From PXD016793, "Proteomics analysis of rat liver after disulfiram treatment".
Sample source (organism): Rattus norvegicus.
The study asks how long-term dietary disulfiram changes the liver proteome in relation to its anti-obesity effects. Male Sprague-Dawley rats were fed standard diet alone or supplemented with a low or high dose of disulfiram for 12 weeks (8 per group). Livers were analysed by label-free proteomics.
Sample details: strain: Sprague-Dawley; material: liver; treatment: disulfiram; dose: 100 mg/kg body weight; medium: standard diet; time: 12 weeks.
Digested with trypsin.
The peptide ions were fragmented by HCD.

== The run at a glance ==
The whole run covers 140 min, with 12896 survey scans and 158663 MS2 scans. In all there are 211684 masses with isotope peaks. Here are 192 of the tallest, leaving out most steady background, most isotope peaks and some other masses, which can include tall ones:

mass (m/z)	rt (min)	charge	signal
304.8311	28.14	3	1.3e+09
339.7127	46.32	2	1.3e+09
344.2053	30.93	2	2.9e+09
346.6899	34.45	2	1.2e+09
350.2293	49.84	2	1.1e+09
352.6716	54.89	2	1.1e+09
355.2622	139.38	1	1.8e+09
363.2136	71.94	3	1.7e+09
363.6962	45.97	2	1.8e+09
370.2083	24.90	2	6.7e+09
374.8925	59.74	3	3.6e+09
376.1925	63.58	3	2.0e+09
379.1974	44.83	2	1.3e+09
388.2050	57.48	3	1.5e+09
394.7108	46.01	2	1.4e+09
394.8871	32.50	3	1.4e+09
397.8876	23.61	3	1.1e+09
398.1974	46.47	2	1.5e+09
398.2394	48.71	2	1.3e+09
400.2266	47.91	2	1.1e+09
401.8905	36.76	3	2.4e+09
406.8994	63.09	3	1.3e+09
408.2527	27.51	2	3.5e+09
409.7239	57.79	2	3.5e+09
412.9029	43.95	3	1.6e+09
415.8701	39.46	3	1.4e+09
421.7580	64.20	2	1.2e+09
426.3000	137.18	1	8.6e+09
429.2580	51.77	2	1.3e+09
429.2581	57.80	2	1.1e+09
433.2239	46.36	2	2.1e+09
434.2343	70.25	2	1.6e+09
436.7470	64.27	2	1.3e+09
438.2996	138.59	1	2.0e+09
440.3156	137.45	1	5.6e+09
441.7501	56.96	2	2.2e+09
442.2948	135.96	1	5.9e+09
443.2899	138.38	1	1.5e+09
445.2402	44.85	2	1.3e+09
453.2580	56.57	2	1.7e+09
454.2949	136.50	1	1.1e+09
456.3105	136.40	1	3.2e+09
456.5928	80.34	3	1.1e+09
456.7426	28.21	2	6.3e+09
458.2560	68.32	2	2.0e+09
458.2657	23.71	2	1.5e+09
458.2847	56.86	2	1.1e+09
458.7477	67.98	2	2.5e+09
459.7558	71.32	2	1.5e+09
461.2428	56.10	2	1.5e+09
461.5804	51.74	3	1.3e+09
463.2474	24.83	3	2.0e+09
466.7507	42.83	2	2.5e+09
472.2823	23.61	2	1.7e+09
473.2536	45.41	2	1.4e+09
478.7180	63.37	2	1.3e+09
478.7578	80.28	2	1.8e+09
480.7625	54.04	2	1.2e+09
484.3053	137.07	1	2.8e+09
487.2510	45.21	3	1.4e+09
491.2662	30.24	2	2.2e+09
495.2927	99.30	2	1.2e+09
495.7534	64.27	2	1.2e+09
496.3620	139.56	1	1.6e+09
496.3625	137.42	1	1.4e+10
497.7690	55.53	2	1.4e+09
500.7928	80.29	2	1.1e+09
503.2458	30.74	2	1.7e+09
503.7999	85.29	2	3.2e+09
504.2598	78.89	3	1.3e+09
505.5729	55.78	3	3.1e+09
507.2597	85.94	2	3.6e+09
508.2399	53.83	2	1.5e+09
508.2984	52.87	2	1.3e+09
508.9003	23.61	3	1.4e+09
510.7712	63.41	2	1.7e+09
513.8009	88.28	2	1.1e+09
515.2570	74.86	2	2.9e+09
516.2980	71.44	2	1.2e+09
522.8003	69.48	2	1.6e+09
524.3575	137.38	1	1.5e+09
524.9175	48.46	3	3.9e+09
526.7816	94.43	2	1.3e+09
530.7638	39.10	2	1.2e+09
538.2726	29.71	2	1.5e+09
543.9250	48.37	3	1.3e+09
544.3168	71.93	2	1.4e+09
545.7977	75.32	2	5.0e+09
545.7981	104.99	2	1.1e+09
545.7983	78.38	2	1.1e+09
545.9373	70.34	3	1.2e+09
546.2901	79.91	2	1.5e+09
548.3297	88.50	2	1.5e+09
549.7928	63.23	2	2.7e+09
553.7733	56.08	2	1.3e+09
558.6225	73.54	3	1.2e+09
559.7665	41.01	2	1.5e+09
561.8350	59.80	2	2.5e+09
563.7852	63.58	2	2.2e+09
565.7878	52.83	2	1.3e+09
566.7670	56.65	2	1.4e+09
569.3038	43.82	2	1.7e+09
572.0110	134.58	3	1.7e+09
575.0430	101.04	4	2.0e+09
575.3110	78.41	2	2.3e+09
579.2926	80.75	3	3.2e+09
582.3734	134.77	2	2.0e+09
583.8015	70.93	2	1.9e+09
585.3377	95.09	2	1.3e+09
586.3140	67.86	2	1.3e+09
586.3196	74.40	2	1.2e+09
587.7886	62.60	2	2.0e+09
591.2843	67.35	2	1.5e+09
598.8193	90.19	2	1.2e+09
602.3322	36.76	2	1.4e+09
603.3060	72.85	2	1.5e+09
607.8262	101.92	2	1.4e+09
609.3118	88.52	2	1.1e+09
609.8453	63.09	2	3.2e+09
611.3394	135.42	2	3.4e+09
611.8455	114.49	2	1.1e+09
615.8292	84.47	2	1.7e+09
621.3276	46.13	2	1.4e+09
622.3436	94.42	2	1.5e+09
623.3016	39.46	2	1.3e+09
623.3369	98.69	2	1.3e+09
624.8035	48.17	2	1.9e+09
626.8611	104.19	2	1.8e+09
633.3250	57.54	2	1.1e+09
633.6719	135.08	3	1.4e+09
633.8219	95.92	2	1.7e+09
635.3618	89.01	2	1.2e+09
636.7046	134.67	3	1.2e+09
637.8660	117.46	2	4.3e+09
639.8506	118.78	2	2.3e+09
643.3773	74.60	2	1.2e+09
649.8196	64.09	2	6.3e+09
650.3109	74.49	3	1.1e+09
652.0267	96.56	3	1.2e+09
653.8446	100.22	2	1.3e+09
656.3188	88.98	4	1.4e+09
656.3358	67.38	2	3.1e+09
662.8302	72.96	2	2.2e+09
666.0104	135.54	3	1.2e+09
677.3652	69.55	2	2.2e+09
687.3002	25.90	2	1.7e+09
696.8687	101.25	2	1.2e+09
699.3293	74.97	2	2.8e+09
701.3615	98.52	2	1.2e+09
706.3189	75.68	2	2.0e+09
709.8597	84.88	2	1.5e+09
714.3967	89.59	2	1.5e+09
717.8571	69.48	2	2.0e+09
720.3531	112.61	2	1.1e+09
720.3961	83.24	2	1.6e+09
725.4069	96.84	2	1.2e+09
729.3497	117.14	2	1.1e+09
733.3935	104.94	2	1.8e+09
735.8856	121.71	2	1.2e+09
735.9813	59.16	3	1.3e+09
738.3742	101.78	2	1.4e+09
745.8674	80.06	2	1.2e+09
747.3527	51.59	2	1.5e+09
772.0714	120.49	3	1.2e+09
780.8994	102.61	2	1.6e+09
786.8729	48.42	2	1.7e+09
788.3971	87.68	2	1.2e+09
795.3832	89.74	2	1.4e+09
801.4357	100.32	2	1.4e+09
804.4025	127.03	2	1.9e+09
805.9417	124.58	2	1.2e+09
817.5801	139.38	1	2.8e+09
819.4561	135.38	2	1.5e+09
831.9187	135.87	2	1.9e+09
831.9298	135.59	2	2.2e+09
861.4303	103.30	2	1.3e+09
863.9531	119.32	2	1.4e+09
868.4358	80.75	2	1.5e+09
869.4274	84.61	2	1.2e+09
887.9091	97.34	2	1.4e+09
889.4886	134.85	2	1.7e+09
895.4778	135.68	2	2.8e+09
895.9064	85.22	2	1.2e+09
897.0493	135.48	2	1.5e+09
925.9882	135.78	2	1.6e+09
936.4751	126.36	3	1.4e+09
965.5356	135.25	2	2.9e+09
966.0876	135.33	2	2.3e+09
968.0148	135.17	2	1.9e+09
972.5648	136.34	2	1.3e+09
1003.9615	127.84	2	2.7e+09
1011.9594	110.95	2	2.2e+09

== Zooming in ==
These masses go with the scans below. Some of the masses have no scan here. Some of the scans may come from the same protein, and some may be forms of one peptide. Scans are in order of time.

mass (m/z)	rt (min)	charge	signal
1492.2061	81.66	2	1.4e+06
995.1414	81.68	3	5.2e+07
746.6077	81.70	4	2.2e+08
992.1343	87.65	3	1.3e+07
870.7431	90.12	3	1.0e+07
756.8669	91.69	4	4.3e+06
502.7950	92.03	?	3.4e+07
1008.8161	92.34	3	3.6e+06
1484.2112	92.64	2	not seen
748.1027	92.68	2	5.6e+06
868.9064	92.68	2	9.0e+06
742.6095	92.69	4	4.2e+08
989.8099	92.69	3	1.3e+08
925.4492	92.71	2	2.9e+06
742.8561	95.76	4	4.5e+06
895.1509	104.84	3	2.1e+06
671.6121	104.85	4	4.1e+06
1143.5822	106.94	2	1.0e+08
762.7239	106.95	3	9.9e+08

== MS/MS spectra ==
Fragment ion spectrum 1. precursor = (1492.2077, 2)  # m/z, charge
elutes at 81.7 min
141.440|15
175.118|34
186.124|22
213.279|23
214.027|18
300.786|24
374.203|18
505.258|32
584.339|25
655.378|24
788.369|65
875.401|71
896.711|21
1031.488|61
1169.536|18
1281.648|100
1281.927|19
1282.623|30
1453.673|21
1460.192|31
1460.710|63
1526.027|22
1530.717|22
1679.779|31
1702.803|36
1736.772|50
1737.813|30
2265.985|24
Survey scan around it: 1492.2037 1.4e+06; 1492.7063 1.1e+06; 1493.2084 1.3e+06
Putative peptide: TSGKPIAATM[+15.9949]C[+57.0215]IGPEGDLHGVSPGEC[+57.0215]AVR (confidence 90%)
From: Betaine--homocysteine S-methyltransferase 1 (Bhmt, O09171)
Peak assignments:
| m/z | ion |
|---|---|
| 175.118 | y1 |
| 505.258 | y4 |
| 788.369 | y7 |
| 875.401 | y8 |
| 1031.488 | y10 |
| 1281.648 | y12 |
| 1453.673 | y14 |
| 1679.779 | y16 |
| 1736.772 | y17 |
| 374.203 | b4 |
| 584.339 | b6 |
| 655.378 | b7 |
| 1530.717 | b15 |
| 1702.803 | b17 |
| 186.124 | int(GK) |

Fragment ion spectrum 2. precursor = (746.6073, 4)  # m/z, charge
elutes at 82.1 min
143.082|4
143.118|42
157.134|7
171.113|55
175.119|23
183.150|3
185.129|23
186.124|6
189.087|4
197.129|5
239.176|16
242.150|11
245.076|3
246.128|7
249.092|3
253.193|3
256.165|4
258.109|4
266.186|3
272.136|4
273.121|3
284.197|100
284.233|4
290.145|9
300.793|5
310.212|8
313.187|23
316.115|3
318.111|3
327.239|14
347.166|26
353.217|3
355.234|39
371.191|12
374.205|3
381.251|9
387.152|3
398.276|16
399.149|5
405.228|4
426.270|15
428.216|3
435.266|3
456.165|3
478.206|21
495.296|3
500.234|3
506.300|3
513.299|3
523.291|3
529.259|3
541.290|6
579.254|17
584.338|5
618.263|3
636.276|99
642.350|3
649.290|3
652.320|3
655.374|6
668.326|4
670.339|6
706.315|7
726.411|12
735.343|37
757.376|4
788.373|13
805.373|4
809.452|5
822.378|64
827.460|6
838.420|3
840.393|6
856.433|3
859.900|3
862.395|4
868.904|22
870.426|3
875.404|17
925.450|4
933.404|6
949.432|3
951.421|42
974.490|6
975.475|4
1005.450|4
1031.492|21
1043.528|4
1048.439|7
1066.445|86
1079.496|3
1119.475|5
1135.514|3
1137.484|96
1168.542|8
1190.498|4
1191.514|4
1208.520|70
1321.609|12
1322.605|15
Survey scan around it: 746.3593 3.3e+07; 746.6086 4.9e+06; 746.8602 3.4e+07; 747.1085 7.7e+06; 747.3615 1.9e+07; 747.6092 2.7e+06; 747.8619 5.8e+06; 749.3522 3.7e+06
Same neutral mass as scan 1, at another charge and at about the same time. Shared peaks include scan 1's b4, b6, b7, y1, y7, y8 and y10.
Putative peptide: TSGKPIAATM[+15.9949]C[+57.0215]IGPEGDLHGVSPGEC[+57.0215]AVR (confidence 90%)
From: Betaine--homocysteine S-methyltransferase 1 (Bhmt, O09171)
Peak assignments:
| m/z | ion |
|---|---|
| 175.119 | y1 |
| 788.373 | y7 |
| 875.404 | y8 |
| 1031.492 | y10 |
| 1168.542 | y11 |
| 840.393 | y16++ |
| 868.904 | y17++ |
| 925.450 | y18++ |
| 1005.450 | y19++ |
| 189.087 | b2 |
| 374.205 | b4 |
| 584.338 | b6 |
| 655.374 | b7 |
| 726.411 | b8 |
| 827.460 | b9 |
| 974.490 | b10 |
| 859.900 | y17-H2O++ |
| 809.452 | b9-H2O |
| 405.228 | b9-H2O++ |

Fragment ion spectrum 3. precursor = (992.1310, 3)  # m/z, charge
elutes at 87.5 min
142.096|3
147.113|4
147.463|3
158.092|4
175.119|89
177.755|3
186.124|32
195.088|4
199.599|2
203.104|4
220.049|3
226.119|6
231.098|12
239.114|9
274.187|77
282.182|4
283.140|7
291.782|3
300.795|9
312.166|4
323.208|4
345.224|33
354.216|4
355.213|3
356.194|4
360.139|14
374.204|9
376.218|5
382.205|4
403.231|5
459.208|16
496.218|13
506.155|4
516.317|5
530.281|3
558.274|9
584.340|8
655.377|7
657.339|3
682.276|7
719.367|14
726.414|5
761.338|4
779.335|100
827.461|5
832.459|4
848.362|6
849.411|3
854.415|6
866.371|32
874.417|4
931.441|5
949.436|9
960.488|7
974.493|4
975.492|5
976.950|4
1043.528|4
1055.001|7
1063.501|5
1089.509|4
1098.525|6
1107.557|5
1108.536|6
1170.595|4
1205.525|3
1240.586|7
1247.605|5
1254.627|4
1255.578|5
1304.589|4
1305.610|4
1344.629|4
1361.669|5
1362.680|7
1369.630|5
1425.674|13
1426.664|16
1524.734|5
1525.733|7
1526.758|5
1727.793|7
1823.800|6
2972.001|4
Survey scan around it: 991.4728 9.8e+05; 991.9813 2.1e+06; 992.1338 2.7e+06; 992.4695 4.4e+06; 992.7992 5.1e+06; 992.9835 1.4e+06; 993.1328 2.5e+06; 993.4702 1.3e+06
Compared with scan 2, this peptide measures about 9.03 Da lighter. Shared peaks include scan 2's b4, b6, b7, b8, b9, b10 and y1. Shifted by that mass: scan 2's y7 to 779.335, y8 to 866.371.
Putative peptide: TSGKPIAATM[+15.9949]C[+57.0215]IGPEGDLHGVSPGEC[+47.9847]AVR (confidence 90%)
From: Betaine--homocysteine S-methyltransferase 1 (Bhmt, O09171)
Peak assignments:
| m/z | ion |
|---|---|
| 175.119 | y1 |
| 274.187 | y2 |
| 345.224 | y3 |
| 496.218 | y4 |
| 682.276 | y6 |
| 779.335 | y7 |
| 866.371 | y8 |
| 374.204 | b4 |
| 584.340 | b6 |
| 655.377 | b7 |
| 726.414 | b8 |
| 827.461 | b9 |
| 974.493 | b10 |
| 1247.605 | b12 |
| 1055.001 | b21++ |
| 1098.525 | b22++ |
| 158.092 | y1-NH3 |
| 848.362 | y8-H2O |
| 1255.578 | y12-NH3 |
| 356.194 | b4-H2O |
| 1089.509 | b22-H2O++ |
| 186.124 | int(GK) |
| 195.088 | int(HG) |
| 282.182 | int(PIA) |
| 506.155 | int(PGEC[+47.9847]A) |

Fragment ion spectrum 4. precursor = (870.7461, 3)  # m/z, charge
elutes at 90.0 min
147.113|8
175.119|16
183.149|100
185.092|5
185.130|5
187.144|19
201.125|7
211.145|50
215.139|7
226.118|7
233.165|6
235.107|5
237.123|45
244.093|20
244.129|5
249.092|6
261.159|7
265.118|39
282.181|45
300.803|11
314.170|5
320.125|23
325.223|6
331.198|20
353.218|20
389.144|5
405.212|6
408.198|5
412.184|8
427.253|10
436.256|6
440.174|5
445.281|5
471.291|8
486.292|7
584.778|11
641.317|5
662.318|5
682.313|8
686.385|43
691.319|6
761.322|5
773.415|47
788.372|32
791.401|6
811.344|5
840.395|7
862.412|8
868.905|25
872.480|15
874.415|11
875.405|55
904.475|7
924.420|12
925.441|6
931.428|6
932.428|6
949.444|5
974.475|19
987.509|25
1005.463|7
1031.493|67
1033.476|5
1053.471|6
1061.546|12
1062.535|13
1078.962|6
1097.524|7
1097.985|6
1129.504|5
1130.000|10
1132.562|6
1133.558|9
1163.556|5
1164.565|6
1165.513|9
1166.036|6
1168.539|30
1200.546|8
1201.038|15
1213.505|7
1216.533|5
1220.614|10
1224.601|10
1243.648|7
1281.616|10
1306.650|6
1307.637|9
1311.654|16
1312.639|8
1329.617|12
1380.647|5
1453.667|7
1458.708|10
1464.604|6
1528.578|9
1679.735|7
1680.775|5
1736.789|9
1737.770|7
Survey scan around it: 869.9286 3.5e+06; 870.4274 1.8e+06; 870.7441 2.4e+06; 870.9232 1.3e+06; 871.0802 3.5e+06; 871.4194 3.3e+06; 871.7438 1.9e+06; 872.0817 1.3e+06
Relative to scan 2, the neutral mass is about 373.18 Da lighter. The peaks in common include that scan's y7, y8, y10, y11, y16++, y17++, y18++ and y19++. Shifted by that mass: that scan's b8 to 353.218 (b4 here).
Putative peptide: PIAATM[+15.9949]C[+57.0215]IGPEGDLHGVSPGEC[+57.0215]AVR (confidence 99%)
From: Betaine--homocysteine S-methyltransferase 1 (Bhmt, O09171)
Peak assignments:
| m/z | ion |
|---|---|
| 175.119 | y1 |
| 691.319 | y6 |
| 788.372 | y7 |
| 875.405 | y8 |
| 974.475 | y9 |
| 1031.493 | y10 |
| 1168.539 | y11 |
| 584.778 | y11++ |
| 1281.616 | y12 |
| 641.317 | y12++ |
| 1453.667 | y14 |
| 840.395 | y16++ |
| 1736.789 | y17 |
| 868.905 | y17++ |
| 925.441 | y18++ |
| 1005.463 | y19++ |
| 1078.962 | y20++ |
| 1129.504 | y21++ |
| 1200.546 | y23++ |
| 211.145 | b2 |
| 282.181 | b3 |
| 353.218 | b4 |
| 761.322 | b7 |
| 874.415 | b8 |
| 931.428 | b9 |
| 1053.471 | b21++ |
| 436.256 | b5-H2O |
| 183.149 | a2 |
| 325.223 | a4 |
| 185.092 | int(SP) |
| 185.130 | int(IA) |
| 226.118 | int(AAT-H2O) |
| 244.129 | int(AAT) |
| 249.092 | int(TM[+15.9949]) |
| 320.125 | int(ATM[+15.9949]) |
| 932.428 | b9 isotope |
| 1130.000 | y21++ isotope |
| 1201.038 | y23++ isotope |

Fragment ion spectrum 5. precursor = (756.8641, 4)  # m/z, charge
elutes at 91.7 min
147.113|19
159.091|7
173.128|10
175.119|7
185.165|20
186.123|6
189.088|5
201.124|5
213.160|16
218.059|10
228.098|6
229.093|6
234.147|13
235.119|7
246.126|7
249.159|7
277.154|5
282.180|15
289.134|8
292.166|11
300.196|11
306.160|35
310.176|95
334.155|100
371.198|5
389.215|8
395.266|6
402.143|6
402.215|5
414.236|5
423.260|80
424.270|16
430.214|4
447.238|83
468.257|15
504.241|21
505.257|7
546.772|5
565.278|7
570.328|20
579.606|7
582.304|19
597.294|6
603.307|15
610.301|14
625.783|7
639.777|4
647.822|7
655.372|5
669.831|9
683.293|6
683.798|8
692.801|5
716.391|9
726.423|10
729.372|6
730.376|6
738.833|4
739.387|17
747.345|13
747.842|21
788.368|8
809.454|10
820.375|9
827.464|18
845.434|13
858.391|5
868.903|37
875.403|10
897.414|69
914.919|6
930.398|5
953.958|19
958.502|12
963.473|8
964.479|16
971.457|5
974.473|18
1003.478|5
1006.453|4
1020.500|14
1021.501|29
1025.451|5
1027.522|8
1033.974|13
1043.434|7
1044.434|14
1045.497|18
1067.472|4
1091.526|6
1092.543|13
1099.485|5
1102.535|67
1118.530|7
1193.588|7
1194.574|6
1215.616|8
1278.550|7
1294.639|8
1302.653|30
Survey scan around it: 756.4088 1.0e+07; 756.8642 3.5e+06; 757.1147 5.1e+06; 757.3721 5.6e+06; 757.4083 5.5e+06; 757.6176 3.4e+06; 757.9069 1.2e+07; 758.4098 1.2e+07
Compared with scan 1, this peptide measures about 41.03 Da heavier. Recurring here: scan 1's b7, y1, y4, y7 and y8.
Putative peptide: TSGKPIAATMC[+57.0215]IGPEGDLH[+57.0215]GVSPGEC[+57.0215]AVR (confidence 70%)
From: Betaine--homocysteine S-methyltransferase 1 (Bhmt, O09171), if the peptide is right
Peak assignments:
| m/z | ion |
|---|---|
| 175.119 | y1 |
| 505.257 | y4 |
| 788.368 | y7 |
| 875.403 | y8 |
| 974.473 | y9 |
| 669.831 | y12++ |
| 504.241 | y14+++ |
| 820.375 | y15++ |
| 868.903 | y16++ |
| 579.606 | y16+++ |
| 897.414 | y17++ |
| 953.958 | y18++ |
| 1033.974 | y19++ |
| 1099.485 | y20++ |
| 189.088 | b2 |
| 655.372 | b7 |
| 726.423 | b8 |
| 827.464 | b9 |
| 414.236 | b9++ |
| 958.502 | b10 |
| 1118.530 | b11 |
| 747.345 | y14-NH3++ |
| 1025.451 | y19-NH3++ |
| 228.098 | b3-H2O |
| 809.454 | b9-H2O |
| 282.180 | int(PIA) |
| 747.842 | y14-NH3++ isotope |

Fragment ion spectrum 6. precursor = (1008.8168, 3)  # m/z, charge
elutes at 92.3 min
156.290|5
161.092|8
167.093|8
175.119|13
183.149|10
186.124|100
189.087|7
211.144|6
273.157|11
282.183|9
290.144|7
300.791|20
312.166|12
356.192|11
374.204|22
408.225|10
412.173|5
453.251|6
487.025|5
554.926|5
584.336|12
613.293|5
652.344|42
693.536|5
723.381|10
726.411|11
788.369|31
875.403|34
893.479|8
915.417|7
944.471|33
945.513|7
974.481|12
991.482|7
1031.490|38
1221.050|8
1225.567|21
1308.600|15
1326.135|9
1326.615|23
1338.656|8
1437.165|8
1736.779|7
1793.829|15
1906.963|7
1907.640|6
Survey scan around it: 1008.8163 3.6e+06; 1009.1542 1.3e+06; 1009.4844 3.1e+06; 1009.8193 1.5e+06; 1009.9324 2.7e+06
Putative peptide: TSGKPIAATMC[+57.0215]IGPEGDLH[+57.0215]GVSPGEC[+57.0215]AVR (confidence 40%)
From: Betaine--homocysteine S-methyltransferase 1 (Bhmt, O09171), if the peptide is right
Peak assignments:
| m/z | ion |
|---|---|
| 175.119 | y1 |
| 788.369 | y7 |
| 875.403 | y8 |
| 974.481 | y9 |
| 1031.490 | y10 |
| 1225.567 | y11 |
| 613.293 | y11++ |
| 1338.656 | y12 |
| 1736.779 | y16 |
| 1793.829 | y17 |
| 1221.050 | y23++ |
| 1326.135 | y25++ |
| 189.087 | b2 |
| 374.204 | b4 |
| 584.336 | b6 |
| 726.411 | b8 |
| 356.192 | b4-H2O |
| 453.251 | b5-H2O |
| 161.092 | a2 |
| 183.149 | int(PI-CO) |
| 186.124 | int(GK) |
| 211.144 | int(PI) |
| 273.157 | int(SGK) |
| 282.183 | int(PIA) |

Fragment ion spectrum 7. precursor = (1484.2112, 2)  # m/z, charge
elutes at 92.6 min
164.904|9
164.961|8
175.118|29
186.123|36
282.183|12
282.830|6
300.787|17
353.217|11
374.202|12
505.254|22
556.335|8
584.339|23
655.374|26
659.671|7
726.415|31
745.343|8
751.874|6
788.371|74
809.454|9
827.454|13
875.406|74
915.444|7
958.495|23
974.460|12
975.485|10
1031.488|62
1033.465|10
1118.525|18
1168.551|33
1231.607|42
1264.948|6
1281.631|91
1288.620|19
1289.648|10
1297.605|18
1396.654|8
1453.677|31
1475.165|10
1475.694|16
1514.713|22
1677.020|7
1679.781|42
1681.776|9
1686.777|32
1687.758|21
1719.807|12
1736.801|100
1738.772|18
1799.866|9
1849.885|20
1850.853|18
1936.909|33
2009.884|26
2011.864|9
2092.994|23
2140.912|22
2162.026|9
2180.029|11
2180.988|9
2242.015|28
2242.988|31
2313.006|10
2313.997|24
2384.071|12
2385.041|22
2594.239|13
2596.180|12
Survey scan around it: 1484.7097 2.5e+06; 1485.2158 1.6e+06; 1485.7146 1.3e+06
Compared with scan 2, this peptide measures about 15.99 Da lighter. Recurring here: that scan's b7, b8, b9, y1, y7, y8, y10 and y11. Shifted by that mass: scan 2's b10 to 958.495.
Putative peptide: TSGKPIAATMC[+57.0215]IGPEGDLHGVSPGEC[+57.0215]AVR (confidence 99%)
From: Betaine--homocysteine S-methyltransferase 1 (Bhmt, O09171)
Peak assignments:
| m/z | ion |
|---|---|
| 175.118 | y1 |
| 505.254 | y4 |
| 788.371 | y7 |
| 875.406 | y8 |
| 974.460 | y9 |
| 1031.488 | y10 |
| 1168.551 | y11 |
| 1281.631 | y12 |
| 1396.654 | y13 |
| 1453.677 | y14 |
| 1679.781 | y16 |
| 1736.801 | y17 |
| 1849.885 | y18 |
| 2009.884 | y19 |
| 2242.015 | y21 |
| 2313.006 | y22 |
| 2384.071 | y23 |
| 2594.239 | y25 |
| 1297.605 | y25++ |
| 374.202 | b4 |
| 584.339 | b6 |
| 655.374 | b7 |
| 726.415 | b8 |
| 827.454 | b9 |
| 958.495 | b10 |
| 1118.525 | b11 |
| 1231.607 | b12 |
| 1288.620 | b13 |
| 1514.713 | b15 |
| 1686.777 | b17 |
| 1799.866 | b18 |
| 1936.909 | b19 |
| 2092.994 | b21 |
| 2180.029 | b22 |
| 809.454 | b9-H2O |
| 2162.026 | b22-H2O |
| 1475.694 | p-NH3++ |
| 186.123 | int(GK) |
| 353.217 | int(PIAA) |
| 2313.997 | y22 isotope |

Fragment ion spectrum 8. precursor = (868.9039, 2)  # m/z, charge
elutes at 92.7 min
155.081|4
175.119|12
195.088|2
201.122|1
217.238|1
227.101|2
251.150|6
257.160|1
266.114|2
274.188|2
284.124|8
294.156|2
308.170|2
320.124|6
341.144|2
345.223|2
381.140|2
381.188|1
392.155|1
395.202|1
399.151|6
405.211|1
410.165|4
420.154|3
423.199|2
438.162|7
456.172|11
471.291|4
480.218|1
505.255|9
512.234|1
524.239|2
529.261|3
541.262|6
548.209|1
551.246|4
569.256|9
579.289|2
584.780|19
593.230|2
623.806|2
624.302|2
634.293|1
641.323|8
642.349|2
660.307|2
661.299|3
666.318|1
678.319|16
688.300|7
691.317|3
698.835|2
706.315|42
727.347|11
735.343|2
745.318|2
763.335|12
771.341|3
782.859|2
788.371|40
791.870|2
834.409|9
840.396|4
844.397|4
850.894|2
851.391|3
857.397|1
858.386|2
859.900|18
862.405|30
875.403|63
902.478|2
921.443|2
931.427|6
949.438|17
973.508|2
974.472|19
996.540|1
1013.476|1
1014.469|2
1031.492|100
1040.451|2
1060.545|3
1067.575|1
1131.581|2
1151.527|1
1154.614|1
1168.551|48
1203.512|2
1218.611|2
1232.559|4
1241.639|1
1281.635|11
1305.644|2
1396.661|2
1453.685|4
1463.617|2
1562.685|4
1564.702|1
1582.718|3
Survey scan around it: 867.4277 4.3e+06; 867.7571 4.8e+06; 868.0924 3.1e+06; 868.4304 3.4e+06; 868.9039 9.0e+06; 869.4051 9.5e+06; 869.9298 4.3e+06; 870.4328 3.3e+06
Against scan 7, this peptide measures about 1230.61 Da lighter. Shared peaks include that scan's y7, y8, y9, y10, y11, y12, y13 and y14. Shifted by that mass: scan 7's b17 to 456.172 (b5 here), b18 to 569.256 (b6 here).
Putative peptide: GPEGDLHGVSPGEC[+57.0215]AVR (confidence 99%)
From: Betaine--homocysteine S-methyltransferase 1 (Bhmt, O09171)
Peak assignments:
| m/z | ion |
|---|---|
| 175.119 | y1 |
| 274.188 | y2 |
| 345.223 | y3 |
| 505.255 | y4 |
| 634.293 | y5 |
| 691.317 | y6 |
| 788.371 | y7 |
| 875.403 | y8 |
| 974.472 | y9 |
| 1031.492 | y10 |
| 1168.551 | y11 |
| 584.780 | y11++ |
| 1281.635 | y12 |
| 641.323 | y12++ |
| 1396.661 | y13 |
| 698.835 | y13++ |
| 1453.685 | y14 |
| 727.347 | y14++ |
| 1582.718 | y15 |
| 791.870 | y15++ |
| 840.396 | y16++ |
| 155.081 | b2 |
| 284.124 | b3 |
| 341.144 | b4 |
| 456.172 | b5 |
| 569.256 | b6 |
| 706.315 | b7 |
| 763.335 | b8 |
| 862.405 | b9 |
| 949.438 | b10 |
| 1232.559 | b13 |
| 1463.617 | b15 |
| 1562.685 | b16 |
| 257.160 | y2-NH3 |
| 771.341 | y7-NH3 |
| 857.397 | y8-H2O |
| 1013.476 | y10-H2O |
| 1014.469 | y10-NH3 |
| 1151.527 | y11-NH3 |
| 782.859 | y15-H2O++ |
| 266.114 | b3-H2O |
| 438.162 | b5-H2O |
| 551.246 | b6-H2O |
| 688.300 | b7-H2O |
| 844.397 | b9-H2O |
| 931.427 | b10-H2O |
| 541.262 | a6 |
| 678.319 | a7 |
| 735.343 | a8 |
| 834.409 | a9 |
| 921.443 | a10 |
| 859.900 | p-H2O++ |
| 195.088 | int(HG) |
| 227.101 | int(PE) |
| 251.150 | int(LH) |
| 294.156 | int(HGV) |
| 308.170 | int(LHG) |
| 381.188 | int(HGVS) |
| 399.151 | int(PEGD) |
| 423.199 | int(GDLH) |
| 512.234 | int(PEGDL) |

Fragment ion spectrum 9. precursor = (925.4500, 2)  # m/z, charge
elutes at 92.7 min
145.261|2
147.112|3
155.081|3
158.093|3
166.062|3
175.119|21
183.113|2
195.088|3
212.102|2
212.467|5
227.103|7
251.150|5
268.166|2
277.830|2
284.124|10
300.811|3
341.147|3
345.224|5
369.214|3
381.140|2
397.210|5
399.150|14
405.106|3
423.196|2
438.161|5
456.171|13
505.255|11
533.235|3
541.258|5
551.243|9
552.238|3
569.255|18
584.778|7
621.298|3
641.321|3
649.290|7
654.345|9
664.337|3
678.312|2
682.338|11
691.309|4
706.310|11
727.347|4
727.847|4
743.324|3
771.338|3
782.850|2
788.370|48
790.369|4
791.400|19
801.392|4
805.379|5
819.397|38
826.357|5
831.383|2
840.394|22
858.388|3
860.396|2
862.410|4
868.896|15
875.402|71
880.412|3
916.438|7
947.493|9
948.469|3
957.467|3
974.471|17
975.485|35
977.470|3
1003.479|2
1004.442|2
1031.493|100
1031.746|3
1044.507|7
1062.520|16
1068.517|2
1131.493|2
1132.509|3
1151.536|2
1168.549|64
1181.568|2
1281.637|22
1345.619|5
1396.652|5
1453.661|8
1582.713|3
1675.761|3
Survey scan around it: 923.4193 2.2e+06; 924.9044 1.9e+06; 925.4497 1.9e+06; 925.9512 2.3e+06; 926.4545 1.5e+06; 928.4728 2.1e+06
Relative to scan 8, the neutral mass is about 113.09 Da heavier. The two peak together, so the shorter may have broken off the longer in the ion source. The peaks in common include that scan's y11++, y12, y12++, y13, y14, y14++, y15 and y16++. Moved by the same mass: that scan's b2 to 268.166 (b3 here), b3 to 397.210 (b4 here), b5 to 569.255 (b6 here), b6 to 682.338 (b7 here), b7 to 819.397 (b8 here).
Putative peptide: IGPEGDLHGVSPGEC[+57.0215]AVR (confidence 99%)
From: Betaine--homocysteine S-methyltransferase 1 (Bhmt, O09171)
Peak assignments:
| m/z | ion |
|---|---|
| 175.119 | y1 |
| 345.224 | y3 |
| 505.255 | y4 |
| 691.309 | y6 |
| 788.370 | y7 |
| 875.402 | y8 |
| 974.471 | y9 |
| 1031.493 | y10 |
| 1168.549 | y11 |
| 584.778 | y11++ |
| 1281.637 | y12 |
| 641.321 | y12++ |
| 1396.652 | y13 |
| 1453.661 | y14 |
| 727.347 | y14++ |
| 1582.713 | y15 |
| 840.394 | y16++ |
| 868.896 | y17++ |
| 268.166 | b3 |
| 397.210 | b4 |
| 569.255 | b6 |
| 682.338 | b7 |
| 819.397 | b8 |
| 975.485 | b10 |
| 1062.520 | b11 |
| 1345.619 | b14 |
| 1675.761 | b17 |
| 158.093 | y1-NH3 |
| 771.338 | y7-NH3 |
| 858.388 | y8-NH3 |
| 1151.536 | y11-NH3 |
| 782.850 | y15-H2O++ |
| 831.383 | y16-H2O++ |
| 860.396 | y17-NH3++ |
| 551.243 | b6-H2O |
| 664.337 | b7-H2O |
| 801.392 | b8-H2O |
| 957.467 | b10-H2O |
| 1044.507 | b11-H2O |
| 369.214 | a4 |
| 541.258 | a6 |
| 654.345 | a7 |
| 791.400 | a8 |
| 947.493 | a10 |
| 916.438 | p-H2O++ |
| 155.081 | int(GP) |
| 195.088 | int(HG) |
| 227.103 | int(PE) |
| 251.150 | int(LH) |
| 284.124 | int(GPE) |
| 341.147 | int(GPEG) |
| 399.150 | int(PEGD) |
| 423.196 | int(GDLH) |
| 649.290 | int(PEGDLH) |
| 727.847 | y14++ isotope |

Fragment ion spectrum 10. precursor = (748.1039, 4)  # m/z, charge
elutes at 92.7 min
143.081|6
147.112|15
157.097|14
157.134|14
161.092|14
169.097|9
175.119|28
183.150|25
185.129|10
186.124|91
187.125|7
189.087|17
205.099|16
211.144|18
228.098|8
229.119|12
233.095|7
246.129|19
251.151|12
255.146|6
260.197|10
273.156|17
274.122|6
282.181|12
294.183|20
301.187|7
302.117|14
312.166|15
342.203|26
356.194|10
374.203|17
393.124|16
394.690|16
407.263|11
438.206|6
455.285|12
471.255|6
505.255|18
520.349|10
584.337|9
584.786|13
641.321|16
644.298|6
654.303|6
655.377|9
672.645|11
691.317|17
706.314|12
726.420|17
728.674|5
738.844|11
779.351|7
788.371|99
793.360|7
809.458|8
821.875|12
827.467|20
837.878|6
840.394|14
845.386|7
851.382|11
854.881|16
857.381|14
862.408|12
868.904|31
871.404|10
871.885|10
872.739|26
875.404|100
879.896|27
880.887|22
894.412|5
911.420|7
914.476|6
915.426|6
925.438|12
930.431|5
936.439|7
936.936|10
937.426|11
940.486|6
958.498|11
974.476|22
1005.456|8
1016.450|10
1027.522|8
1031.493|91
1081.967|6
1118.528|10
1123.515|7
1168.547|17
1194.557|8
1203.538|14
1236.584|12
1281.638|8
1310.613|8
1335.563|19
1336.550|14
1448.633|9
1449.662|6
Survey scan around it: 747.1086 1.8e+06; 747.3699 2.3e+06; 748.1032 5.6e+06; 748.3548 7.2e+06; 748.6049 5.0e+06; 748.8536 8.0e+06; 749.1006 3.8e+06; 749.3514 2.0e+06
Against scan 7, this peptide measures about 21.98 Da heavier. Recurring here: scan 7's y1, y4, y7, y8, y9, y10, y11 and y12.
Putative peptide: TSGKPIAATMC[+57.0215]IGPEGDLHGVSPGEC[+57.0215]AVR with a sodium ion in place of a proton (+21.982 Da); the site is not settled (confidence 90%)
From: Betaine--homocysteine S-methyltransferase 1 (Bhmt, O09171)
Peak assignments:
| m/z | ion |
|---|---|
| 175.119 | y1 |
| 505.255 | y4 |
| 691.317 | y6 |
| 788.371 | y7 |
| 394.690 | y7++ |
| 875.404 | y8 |
| 438.206 | y8++ |
| 974.476 | y9 |
| 1031.493 | y10 |
| 1168.547 | y11 |
| 584.786 | y11++ |
| 1281.638 | y12 |
| 641.321 | y12++ |
| 851.382 | y16++ |
| 879.896 | y17++ |
| 936.439 | y18++ |
| 1016.450 | y19++ |
| 1081.967 | y20++ |
| 1203.538 | y23++ |
| 840.394 | y24+++ |
| 872.739 | y25+++ |
| 915.426 | y26+++ |
| 189.087 | b2 |
| 374.203 | b4 |
| 471.255 | b5 |
| 584.337 | b6 |
| 655.377 | b7 |
| 726.420 | b8 |
| 827.467 | b9 |
| 958.498 | b10 |
| 1118.528 | b11 |
| 854.881 | b17++ |
| 911.420 | b18++ |
| 672.645 | b20+++ |
| 857.381 | y8-H2O |
| 228.098 | b3-H2O |
| 356.194 | b4-H2O |
| 809.458 | b9-H2O |
| 940.486 | b10-H2O |
| 161.092 | a2 |
| 143.081 | int(AA) |
| 157.097 | int(GV) |
| 157.134 | int(IA-CO) |
| 183.150 | int(PI-CO) |
| 185.129 | int(IA) |
| 186.124 | int(GK) |
| 205.099 | int(TM-CO) |
| 211.144 | int(PI) |
| 229.119 | int(DL) |
| 233.095 | int(TM) |
| 246.129 | int(C[+57.0215]I-CO) |
| 251.151 | int(LH) |
| 255.146 | int(SGK-H2O) |
| 273.156 | int(SGK) |
| 274.122 | int(C[+57.0215]I) |
| 282.181 | int(PIA) |
| 393.124 | int(TMC[+57.0215]) |
| 187.125 | int(GK) isotope |
| 936.936 | y18++ isotope |

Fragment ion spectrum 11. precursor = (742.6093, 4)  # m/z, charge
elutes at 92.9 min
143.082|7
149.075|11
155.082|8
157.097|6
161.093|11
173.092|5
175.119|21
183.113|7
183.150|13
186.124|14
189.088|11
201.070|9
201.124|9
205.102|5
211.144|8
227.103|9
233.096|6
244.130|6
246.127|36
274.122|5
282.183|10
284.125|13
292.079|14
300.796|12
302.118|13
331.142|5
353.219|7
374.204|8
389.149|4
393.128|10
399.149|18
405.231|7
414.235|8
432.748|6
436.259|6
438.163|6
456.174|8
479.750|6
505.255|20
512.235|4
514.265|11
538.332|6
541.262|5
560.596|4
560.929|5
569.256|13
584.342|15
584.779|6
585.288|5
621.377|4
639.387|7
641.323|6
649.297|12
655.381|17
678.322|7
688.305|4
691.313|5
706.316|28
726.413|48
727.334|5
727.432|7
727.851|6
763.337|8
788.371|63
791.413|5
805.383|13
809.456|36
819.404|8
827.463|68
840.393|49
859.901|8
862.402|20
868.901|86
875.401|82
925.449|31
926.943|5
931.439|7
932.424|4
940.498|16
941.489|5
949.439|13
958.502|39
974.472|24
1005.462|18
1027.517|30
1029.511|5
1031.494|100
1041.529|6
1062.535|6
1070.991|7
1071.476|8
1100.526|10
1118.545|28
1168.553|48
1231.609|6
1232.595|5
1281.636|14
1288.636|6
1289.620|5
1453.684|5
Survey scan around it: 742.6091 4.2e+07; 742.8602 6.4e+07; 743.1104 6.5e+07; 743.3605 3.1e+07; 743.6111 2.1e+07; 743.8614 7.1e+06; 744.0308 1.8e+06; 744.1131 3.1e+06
Same neutral mass as scan 7, in a different charge state and at about the same time. The peaks in common include that scan's y4, y7, y8, y9, y10, y11, y12 and y14.
Putative peptide: TSGKPIAATMC[+57.0215]IGPEGDLHGVSPGEC[+57.0215]AVR (confidence 99%)
From: Betaine--homocysteine S-methyltransferase 1 (Bhmt, O09171)
Peak assignments:
| m/z | ion |
|---|---|
| 175.119 | y1 |
| 505.255 | y4 |
| 691.313 | y6 |
| 788.371 | y7 |
| 875.401 | y8 |
| 974.472 | y9 |
| 1031.494 | y10 |
| 1168.553 | y11 |
| 584.779 | y11++ |
| 1281.636 | y12 |
| 641.323 | y12++ |
| 1453.684 | y14 |
| 840.393 | y16++ |
| 560.596 | y16+++ |
| 868.901 | y17++ |
| 925.449 | y18++ |
| 1005.462 | y19++ |
| 1070.991 | y20++ |
| 189.088 | b2 |
| 374.204 | b4 |
| 584.342 | b6 |
| 655.381 | b7 |
| 726.413 | b8 |
| 827.463 | b9 |
| 414.235 | b9++ |
| 958.502 | b10 |
| 479.750 | b10++ |
| 1118.545 | b11 |
| 1231.609 | b12 |
| 1288.636 | b13 |
| 859.901 | y17-H2O++ |
| 809.456 | b9-H2O |
| 405.231 | b9-H2O++ |
| 940.498 | b10-H2O |
| 1100.526 | b11-H2O |
| 161.093 | a2 |
| 143.082 | int(AA) |
| 155.082 | int(GP) |
| 157.097 | int(GV) |
| 173.092 | int(AT) |
| 183.150 | int(PI-CO) |
| 186.124 | int(GK) |
| 205.102 | int(TM-CO) |
| 211.144 | int(PI) |
| 227.103 | int(PE) |
| 233.096 | int(TM) |
| 244.130 | int(AAT) |
| 246.127 | int(C[+57.0215]I-CO) |
| 274.122 | int(C[+57.0215]I) |
| 282.183 | int(PIA) |
| 284.125 | int(GPE) |
| 292.079 | int(MC[+57.0215]) |
| 331.142 | int(C[+57.0215]IG) |
| 353.219 | int(PIAA) |
| 393.128 | int(TMC[+57.0215]) |
| 399.149 | int(PEGD) |
| 512.235 | int(PEGDL) |
| 649.297 | int(PEGDLH) |
| 560.929 | y16+++ isotope |

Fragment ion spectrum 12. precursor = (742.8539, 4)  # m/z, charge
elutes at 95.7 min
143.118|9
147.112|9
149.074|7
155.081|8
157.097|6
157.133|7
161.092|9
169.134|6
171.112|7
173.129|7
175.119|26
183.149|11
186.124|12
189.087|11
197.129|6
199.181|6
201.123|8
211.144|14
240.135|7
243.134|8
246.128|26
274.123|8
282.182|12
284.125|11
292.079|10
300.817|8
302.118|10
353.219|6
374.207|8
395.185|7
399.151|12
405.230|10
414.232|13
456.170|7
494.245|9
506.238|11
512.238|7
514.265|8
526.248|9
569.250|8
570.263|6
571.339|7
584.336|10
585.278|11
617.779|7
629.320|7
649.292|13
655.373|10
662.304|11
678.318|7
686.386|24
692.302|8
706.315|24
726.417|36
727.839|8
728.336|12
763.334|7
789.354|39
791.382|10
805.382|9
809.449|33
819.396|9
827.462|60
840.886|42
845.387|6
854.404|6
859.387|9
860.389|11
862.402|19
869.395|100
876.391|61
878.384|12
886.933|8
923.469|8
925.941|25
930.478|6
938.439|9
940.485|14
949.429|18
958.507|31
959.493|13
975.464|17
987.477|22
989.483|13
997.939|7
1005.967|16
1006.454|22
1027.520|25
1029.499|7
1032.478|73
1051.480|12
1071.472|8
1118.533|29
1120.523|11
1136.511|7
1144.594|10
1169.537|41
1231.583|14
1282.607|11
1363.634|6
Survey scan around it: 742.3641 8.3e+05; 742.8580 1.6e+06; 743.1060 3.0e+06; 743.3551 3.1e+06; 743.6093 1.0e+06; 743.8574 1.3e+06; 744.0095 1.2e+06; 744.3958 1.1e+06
Putative peptide: none found

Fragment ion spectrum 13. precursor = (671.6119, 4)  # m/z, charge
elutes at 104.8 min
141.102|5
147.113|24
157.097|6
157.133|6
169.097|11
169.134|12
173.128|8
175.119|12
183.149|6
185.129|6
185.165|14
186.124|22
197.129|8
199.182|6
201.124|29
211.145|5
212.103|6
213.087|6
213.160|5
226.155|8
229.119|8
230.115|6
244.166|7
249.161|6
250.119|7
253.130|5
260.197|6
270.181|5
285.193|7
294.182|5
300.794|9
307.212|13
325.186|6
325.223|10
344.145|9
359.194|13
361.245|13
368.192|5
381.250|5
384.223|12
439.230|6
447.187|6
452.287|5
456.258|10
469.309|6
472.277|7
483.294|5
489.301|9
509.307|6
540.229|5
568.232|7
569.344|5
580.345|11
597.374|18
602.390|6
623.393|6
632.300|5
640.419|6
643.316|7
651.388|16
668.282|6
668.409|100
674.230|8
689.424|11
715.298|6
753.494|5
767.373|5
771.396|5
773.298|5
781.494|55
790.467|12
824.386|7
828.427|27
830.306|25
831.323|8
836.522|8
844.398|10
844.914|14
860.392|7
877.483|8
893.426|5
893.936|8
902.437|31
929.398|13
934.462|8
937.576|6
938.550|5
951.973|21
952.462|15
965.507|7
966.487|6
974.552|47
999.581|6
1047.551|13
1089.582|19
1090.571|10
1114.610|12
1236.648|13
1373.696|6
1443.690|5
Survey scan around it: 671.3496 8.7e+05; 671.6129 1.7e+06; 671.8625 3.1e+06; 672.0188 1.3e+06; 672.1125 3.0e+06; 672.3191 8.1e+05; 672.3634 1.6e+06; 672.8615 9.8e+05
Putative peptide: [+57.0215]-LVKAGAAIVGVNC[+57.0215]HFDPSTSLQTIK (confidence 50%); LVK[+57.0215]AGAAIVGVNC[+57.0215]HFDPSTSLQTIK (confidence 20%)
From: Betaine--homocysteine S-methyltransferase 1 (Bhmt, O09171), if the peptide is right
Peak assignments (first sequence):
| m/z | ion |
|---|---|
| 147.113 | y1 |
| 260.197 | y2 |
| 361.245 | y3 |
| 489.301 | y4 |
| 602.390 | y5 |
| 689.424 | y6 |
| 790.467 | y7 |
| 974.552 | y9 |
| 1089.582 | y10 |
| 1236.648 | y11 |
| 1373.696 | y12 |
| 767.373 | y13++ |
| 824.386 | y14++ |
| 902.437 | y16++ |
| 951.973 | y17++ |
| 270.181 | b2 |
| 469.309 | b4 |
| 597.374 | b6 |
| 668.409 | b7 |
| 781.494 | b8 |
| 937.576 | b10 |
| 472.277 | y4-NH3 |
| 893.426 | y16-H2O++ |
| 381.250 | b3-NH3 |
| 452.287 | b4-NH3 |
| 226.155 | b4-H2O++ |
| 509.307 | b5-NH3 |
| 580.345 | b6-NH3 |
| 651.388 | b7-NH3 |
| 640.419 | a7 |
| 753.494 | a8 |
| 157.097 | int(VG) |
| 157.133 | int(AI-CO) |
| 173.128 | int(SL-CO) |
| 185.129 | int(AI) |
| 185.165 | int(IV-CO) |
| 201.124 | int(SL) |
| 212.103 | int(QT-H2O) |
| 213.087 | int(DP) |
| 213.160 | int(IV) |
| 230.115 | int(QT) |
| 447.187 | int(FDPS) |
| 893.936 | y16-H2O++ isotope |

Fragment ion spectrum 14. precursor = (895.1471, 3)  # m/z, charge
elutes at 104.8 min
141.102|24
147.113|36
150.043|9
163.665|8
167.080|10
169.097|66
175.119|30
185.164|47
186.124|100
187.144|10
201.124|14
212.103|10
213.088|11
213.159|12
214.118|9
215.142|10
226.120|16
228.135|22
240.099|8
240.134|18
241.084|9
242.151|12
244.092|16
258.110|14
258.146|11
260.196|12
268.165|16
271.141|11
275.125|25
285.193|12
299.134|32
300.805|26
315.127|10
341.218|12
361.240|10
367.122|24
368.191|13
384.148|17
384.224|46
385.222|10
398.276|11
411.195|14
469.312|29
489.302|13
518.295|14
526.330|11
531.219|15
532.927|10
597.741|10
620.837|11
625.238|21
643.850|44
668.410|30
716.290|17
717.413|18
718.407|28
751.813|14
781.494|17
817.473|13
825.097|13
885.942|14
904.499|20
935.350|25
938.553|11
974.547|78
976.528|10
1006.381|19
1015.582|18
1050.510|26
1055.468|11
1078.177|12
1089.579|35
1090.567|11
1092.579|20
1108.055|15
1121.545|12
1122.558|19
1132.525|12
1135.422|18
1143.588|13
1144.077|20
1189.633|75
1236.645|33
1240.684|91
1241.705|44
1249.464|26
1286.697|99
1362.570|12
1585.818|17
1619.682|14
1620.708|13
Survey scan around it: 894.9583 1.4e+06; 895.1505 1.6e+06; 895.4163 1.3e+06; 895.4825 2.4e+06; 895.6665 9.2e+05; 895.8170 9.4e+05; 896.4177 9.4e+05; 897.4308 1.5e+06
Putative peptide: LVK[+57.0215]AGAAIVGVNC[+57.0215]HFDPSTSLQTIK (confidence 85%); [+57.0215]-LVKAGAAIVGVNC[+57.0215]HFDPSTSLQTIK (confidence 5%)
From: Betaine--homocysteine S-methyltransferase 1 (Bhmt, O09171)
Peak assignments (first sequence):
| m/z | ion |
|---|---|
| 147.113 | y1 |
| 260.196 | y2 |
| 361.240 | y3 |
| 489.302 | y4 |
| 974.547 | y9 |
| 1089.579 | y10 |
| 1236.645 | y11 |
| 1108.055 | y21++ |
| 1143.588 | y22++ |
| 213.159 | b2 |
| 398.276 | b3 |
| 469.312 | b4 |
| 526.330 | b5 |
| 668.410 | b7 |
| 781.494 | b8 |
| 185.164 | a2 |
| 271.141 | int(GVN) |
| 341.218 | int(AIVG) |

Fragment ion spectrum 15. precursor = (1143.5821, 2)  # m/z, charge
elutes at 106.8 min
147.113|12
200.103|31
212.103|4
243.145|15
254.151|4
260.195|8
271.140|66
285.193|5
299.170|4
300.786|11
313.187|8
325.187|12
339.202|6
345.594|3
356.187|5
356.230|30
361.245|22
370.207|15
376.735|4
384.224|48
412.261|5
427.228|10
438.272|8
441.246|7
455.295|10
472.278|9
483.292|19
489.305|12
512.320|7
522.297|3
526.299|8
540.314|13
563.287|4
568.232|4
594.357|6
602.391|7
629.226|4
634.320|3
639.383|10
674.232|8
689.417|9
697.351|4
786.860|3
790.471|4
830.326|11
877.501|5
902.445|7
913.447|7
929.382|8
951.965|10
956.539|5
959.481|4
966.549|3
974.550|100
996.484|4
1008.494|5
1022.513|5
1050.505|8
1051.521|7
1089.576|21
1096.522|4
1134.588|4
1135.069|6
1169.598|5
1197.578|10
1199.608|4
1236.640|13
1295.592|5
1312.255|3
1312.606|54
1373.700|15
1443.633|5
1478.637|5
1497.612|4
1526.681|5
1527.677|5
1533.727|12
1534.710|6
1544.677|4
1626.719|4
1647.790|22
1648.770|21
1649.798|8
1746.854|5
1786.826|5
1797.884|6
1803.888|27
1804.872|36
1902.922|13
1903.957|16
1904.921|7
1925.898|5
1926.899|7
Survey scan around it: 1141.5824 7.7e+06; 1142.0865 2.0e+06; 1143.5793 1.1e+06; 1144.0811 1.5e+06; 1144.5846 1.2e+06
Relative to scan 14, the neutral mass is about 397.27 Da lighter. The peaks in common include scan 14's y1, y2, y3, y4, y9, y10 and y11. Shifted by that mass: that scan's b7 to 271.140 (b4 here), b8 to 384.224 (b5 here).
Putative peptide: AGAAIVGVNC[+57.0215]HFDPSTSLQTIK (confidence 99%)
From: Betaine--homocysteine S-methyltransferase 1 (Bhmt, O09171)
Peak assignments:
| m/z | ion |
|---|---|
| 147.113 | y1 |
| 260.195 | y2 |
| 361.245 | y3 |
| 489.305 | y4 |
| 602.391 | y5 |
| 689.417 | y6 |
| 790.471 | y7 |
| 877.501 | y8 |
| 974.550 | y9 |
| 1089.576 | y10 |
| 1236.640 | y11 |
| 1373.700 | y12 |
| 1533.727 | y13 |
| 1647.790 | y14 |
| 1746.854 | y15 |
| 1803.888 | y16 |
| 902.445 | y16++ |
| 1902.922 | y17 |
| 951.965 | y17++ |
| 200.103 | b3 |
| 271.140 | b4 |
| 384.224 | b5 |
| 483.292 | b6 |
| 540.314 | b7 |
| 639.383 | b8 |
| 913.447 | b10 |
| 1050.505 | b11 |
| 1197.578 | b12 |
| 1312.606 | b13 |
| 1797.884 | b18 |
| 1925.898 | b19 |
| 472.278 | y4-NH3 |
| 956.539 | y9-H2O |
| 1786.826 | y16-NH3 |
| 522.297 | b7-H2O |
| 1295.592 | b13-NH3 |
| 243.145 | a4 |
| 356.230 | a5 |
| 455.295 | a6 |
| 512.320 | a7 |
| 1022.513 | a11 |
| 1134.588 | p-H2O++ |
| 1135.069 | p-NH3++ |
| 313.187 | int(GAAI) |
| 370.207 | int(VGVN) |
| 1926.899 | b19 isotope |

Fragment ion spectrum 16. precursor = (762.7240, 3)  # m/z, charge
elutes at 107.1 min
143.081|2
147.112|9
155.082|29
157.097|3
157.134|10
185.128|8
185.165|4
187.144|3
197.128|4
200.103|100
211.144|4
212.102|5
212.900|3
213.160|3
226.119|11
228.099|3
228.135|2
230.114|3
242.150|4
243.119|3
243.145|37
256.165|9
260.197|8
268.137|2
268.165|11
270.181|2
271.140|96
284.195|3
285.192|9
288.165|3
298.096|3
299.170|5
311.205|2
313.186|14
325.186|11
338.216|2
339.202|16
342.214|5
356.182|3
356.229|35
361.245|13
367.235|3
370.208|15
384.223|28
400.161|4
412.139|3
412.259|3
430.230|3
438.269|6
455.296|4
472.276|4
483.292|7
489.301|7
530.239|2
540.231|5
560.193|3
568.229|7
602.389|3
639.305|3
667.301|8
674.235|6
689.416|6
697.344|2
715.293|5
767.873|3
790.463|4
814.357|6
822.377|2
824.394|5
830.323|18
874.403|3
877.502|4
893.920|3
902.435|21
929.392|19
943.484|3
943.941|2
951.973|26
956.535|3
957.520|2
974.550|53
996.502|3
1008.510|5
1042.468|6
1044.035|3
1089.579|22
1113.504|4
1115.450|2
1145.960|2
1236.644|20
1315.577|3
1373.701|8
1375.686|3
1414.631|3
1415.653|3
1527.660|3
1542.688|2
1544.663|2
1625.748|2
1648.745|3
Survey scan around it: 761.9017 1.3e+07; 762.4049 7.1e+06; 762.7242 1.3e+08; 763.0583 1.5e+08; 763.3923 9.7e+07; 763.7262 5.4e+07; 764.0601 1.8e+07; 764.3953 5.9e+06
Same neutral mass as scan 15, at another charge and at about the same time. Recurring here: scan 15's y7, y8, y9, y10, y11, y12, y16++ and y17++.
Putative peptide: AGAAIVGVNC[+57.0215]HFDPSTSLQTIK (confidence 99%)
From: Betaine--homocysteine S-methyltransferase 1 (Bhmt, O09171)
Peak assignments:
| m/z | ion |
|---|---|
| 147.112 | y1 |
| 260.197 | y2 |
| 361.245 | y3 |
| 489.301 | y4 |
| 602.389 | y5 |
| 689.416 | y6 |
| 790.463 | y7 |
| 877.502 | y8 |
| 974.550 | y9 |
| 1089.579 | y10 |
| 1236.644 | y11 |
| 1373.701 | y12 |
| 824.394 | y14++ |
| 902.435 | y16++ |
| 951.973 | y17++ |
| 1008.510 | y18++ |
| 1044.035 | y19++ |
| 200.103 | b3 |
| 271.140 | b4 |
| 384.223 | b5 |
| 483.292 | b6 |
| 472.276 | y4-NH3 |
| 956.535 | y9-H2O |
| 957.520 | y9-NH3 |
| 893.920 | y16-NH3++ |
| 243.145 | a4 |
| 356.229 | a5 |
| 455.296 | a6 |
| 143.081 | int(AA) |
| 157.097 | int(VG) |
| 157.134 | int(AI-CO) |
| 185.128 | int(AI) |
| 185.165 | int(IV-CO) |
| 212.102 | int(QT-H2O) |
| 213.160 | int(IV) |
| 230.114 | int(QT) |
| 242.150 | int(LQ) |
| 256.165 | int(AAI) |
| 270.181 | int(IVG) |
| 284.195 | int(AIV) |
| 298.096 | int(C[+57.0215]H) |
| 313.186 | int(GAAI) |
| 370.208 | int(VGVN) |
| 400.161 | int(HFD) |
| 412.139 | int(NC[+57.0215]H) |
| 430.230 | int(TSLQ) |
| 560.193 | int(C[+57.0215]HFD) |

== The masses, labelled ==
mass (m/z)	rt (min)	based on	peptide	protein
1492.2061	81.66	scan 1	TSGKPIAATM[+15.9949]C[+57.0215]IGPEGDLHGVSPGEC[+57.0215]AVR	Bhmt
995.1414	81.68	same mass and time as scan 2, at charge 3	TSGKPIAATM[+15.9949]C[+57.0215]IGPEGDLHGVSPGEC[+57.0215]AVR	Bhmt
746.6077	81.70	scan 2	TSGKPIAATM[+15.9949]C[+57.0215]IGPEGDLHGVSPGEC[+57.0215]AVR	Bhmt
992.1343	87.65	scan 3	TSGKPIAATM[+15.9949]C[+57.0215]IGPEGDLHGVSPGEC[+47.9847]AVR	Bhmt
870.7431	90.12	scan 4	PIAATM[+15.9949]C[+57.0215]IGPEGDLHGVSPGEC[+57.0215]AVR	Bhmt
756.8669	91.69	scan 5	TSGKPIAATMC[+57.0215]IGPEGDLH[+57.0215]GVSPGEC[+57.0215]AVR (uncertain)	Bhmt, if the peptide is right
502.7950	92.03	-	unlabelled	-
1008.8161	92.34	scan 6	TSGKPIAATMC[+57.0215]IGPEGDLH[+57.0215]GVSPGEC[+57.0215]AVR (only a guess)	Bhmt, if the peptide is right
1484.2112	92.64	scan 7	TSGKPIAATMC[+57.0215]IGPEGDLHGVSPGEC[+57.0215]AVR	Bhmt
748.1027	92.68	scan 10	TSGKPIAATMC[+57.0215]IGPEGDLHGVSPGEC[+57.0215]AVR with a sodium ion in place of a proton (+21.982 Da) (unlocalised)	Bhmt
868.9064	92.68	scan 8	GPEGDLHGVSPGEC[+57.0215]AVR	Bhmt
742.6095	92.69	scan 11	TSGKPIAATMC[+57.0215]IGPEGDLHGVSPGEC[+57.0215]AVR	Bhmt
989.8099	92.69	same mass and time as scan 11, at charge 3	TSGKPIAATMC[+57.0215]IGPEGDLHGVSPGEC[+57.0215]AVR	Bhmt
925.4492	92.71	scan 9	IGPEGDLHGVSPGEC[+57.0215]AVR	Bhmt
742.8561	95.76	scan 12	unlabelled	-
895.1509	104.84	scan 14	LVK[+57.0215]AGAAIVGVNC[+57.0215]HFDPSTSLQTIK (site uncertain)	Bhmt
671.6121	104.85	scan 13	[+57.0215]-LVKAGAAIVGVNC[+57.0215]HFDPSTSLQTIK (uncertain)	Bhmt, if the peptide is right
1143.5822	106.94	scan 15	AGAAIVGVNC[+57.0215]HFDPSTSLQTIK	Bhmt
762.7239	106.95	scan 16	AGAAIVGVNC[+57.0215]HFDPSTSLQTIK	Bhmt

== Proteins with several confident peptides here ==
- Scans 1, 2, 3, 4, 7, 8, 9, 10, 11, 14, 15 and 16: 6 peptides of Betaine--homocysteine S-methyltransferase 1 (Bhmt, O09171). These scans cover residues 176-229 of its 407 residues. Scans 5, 6 and 13 may belong here too.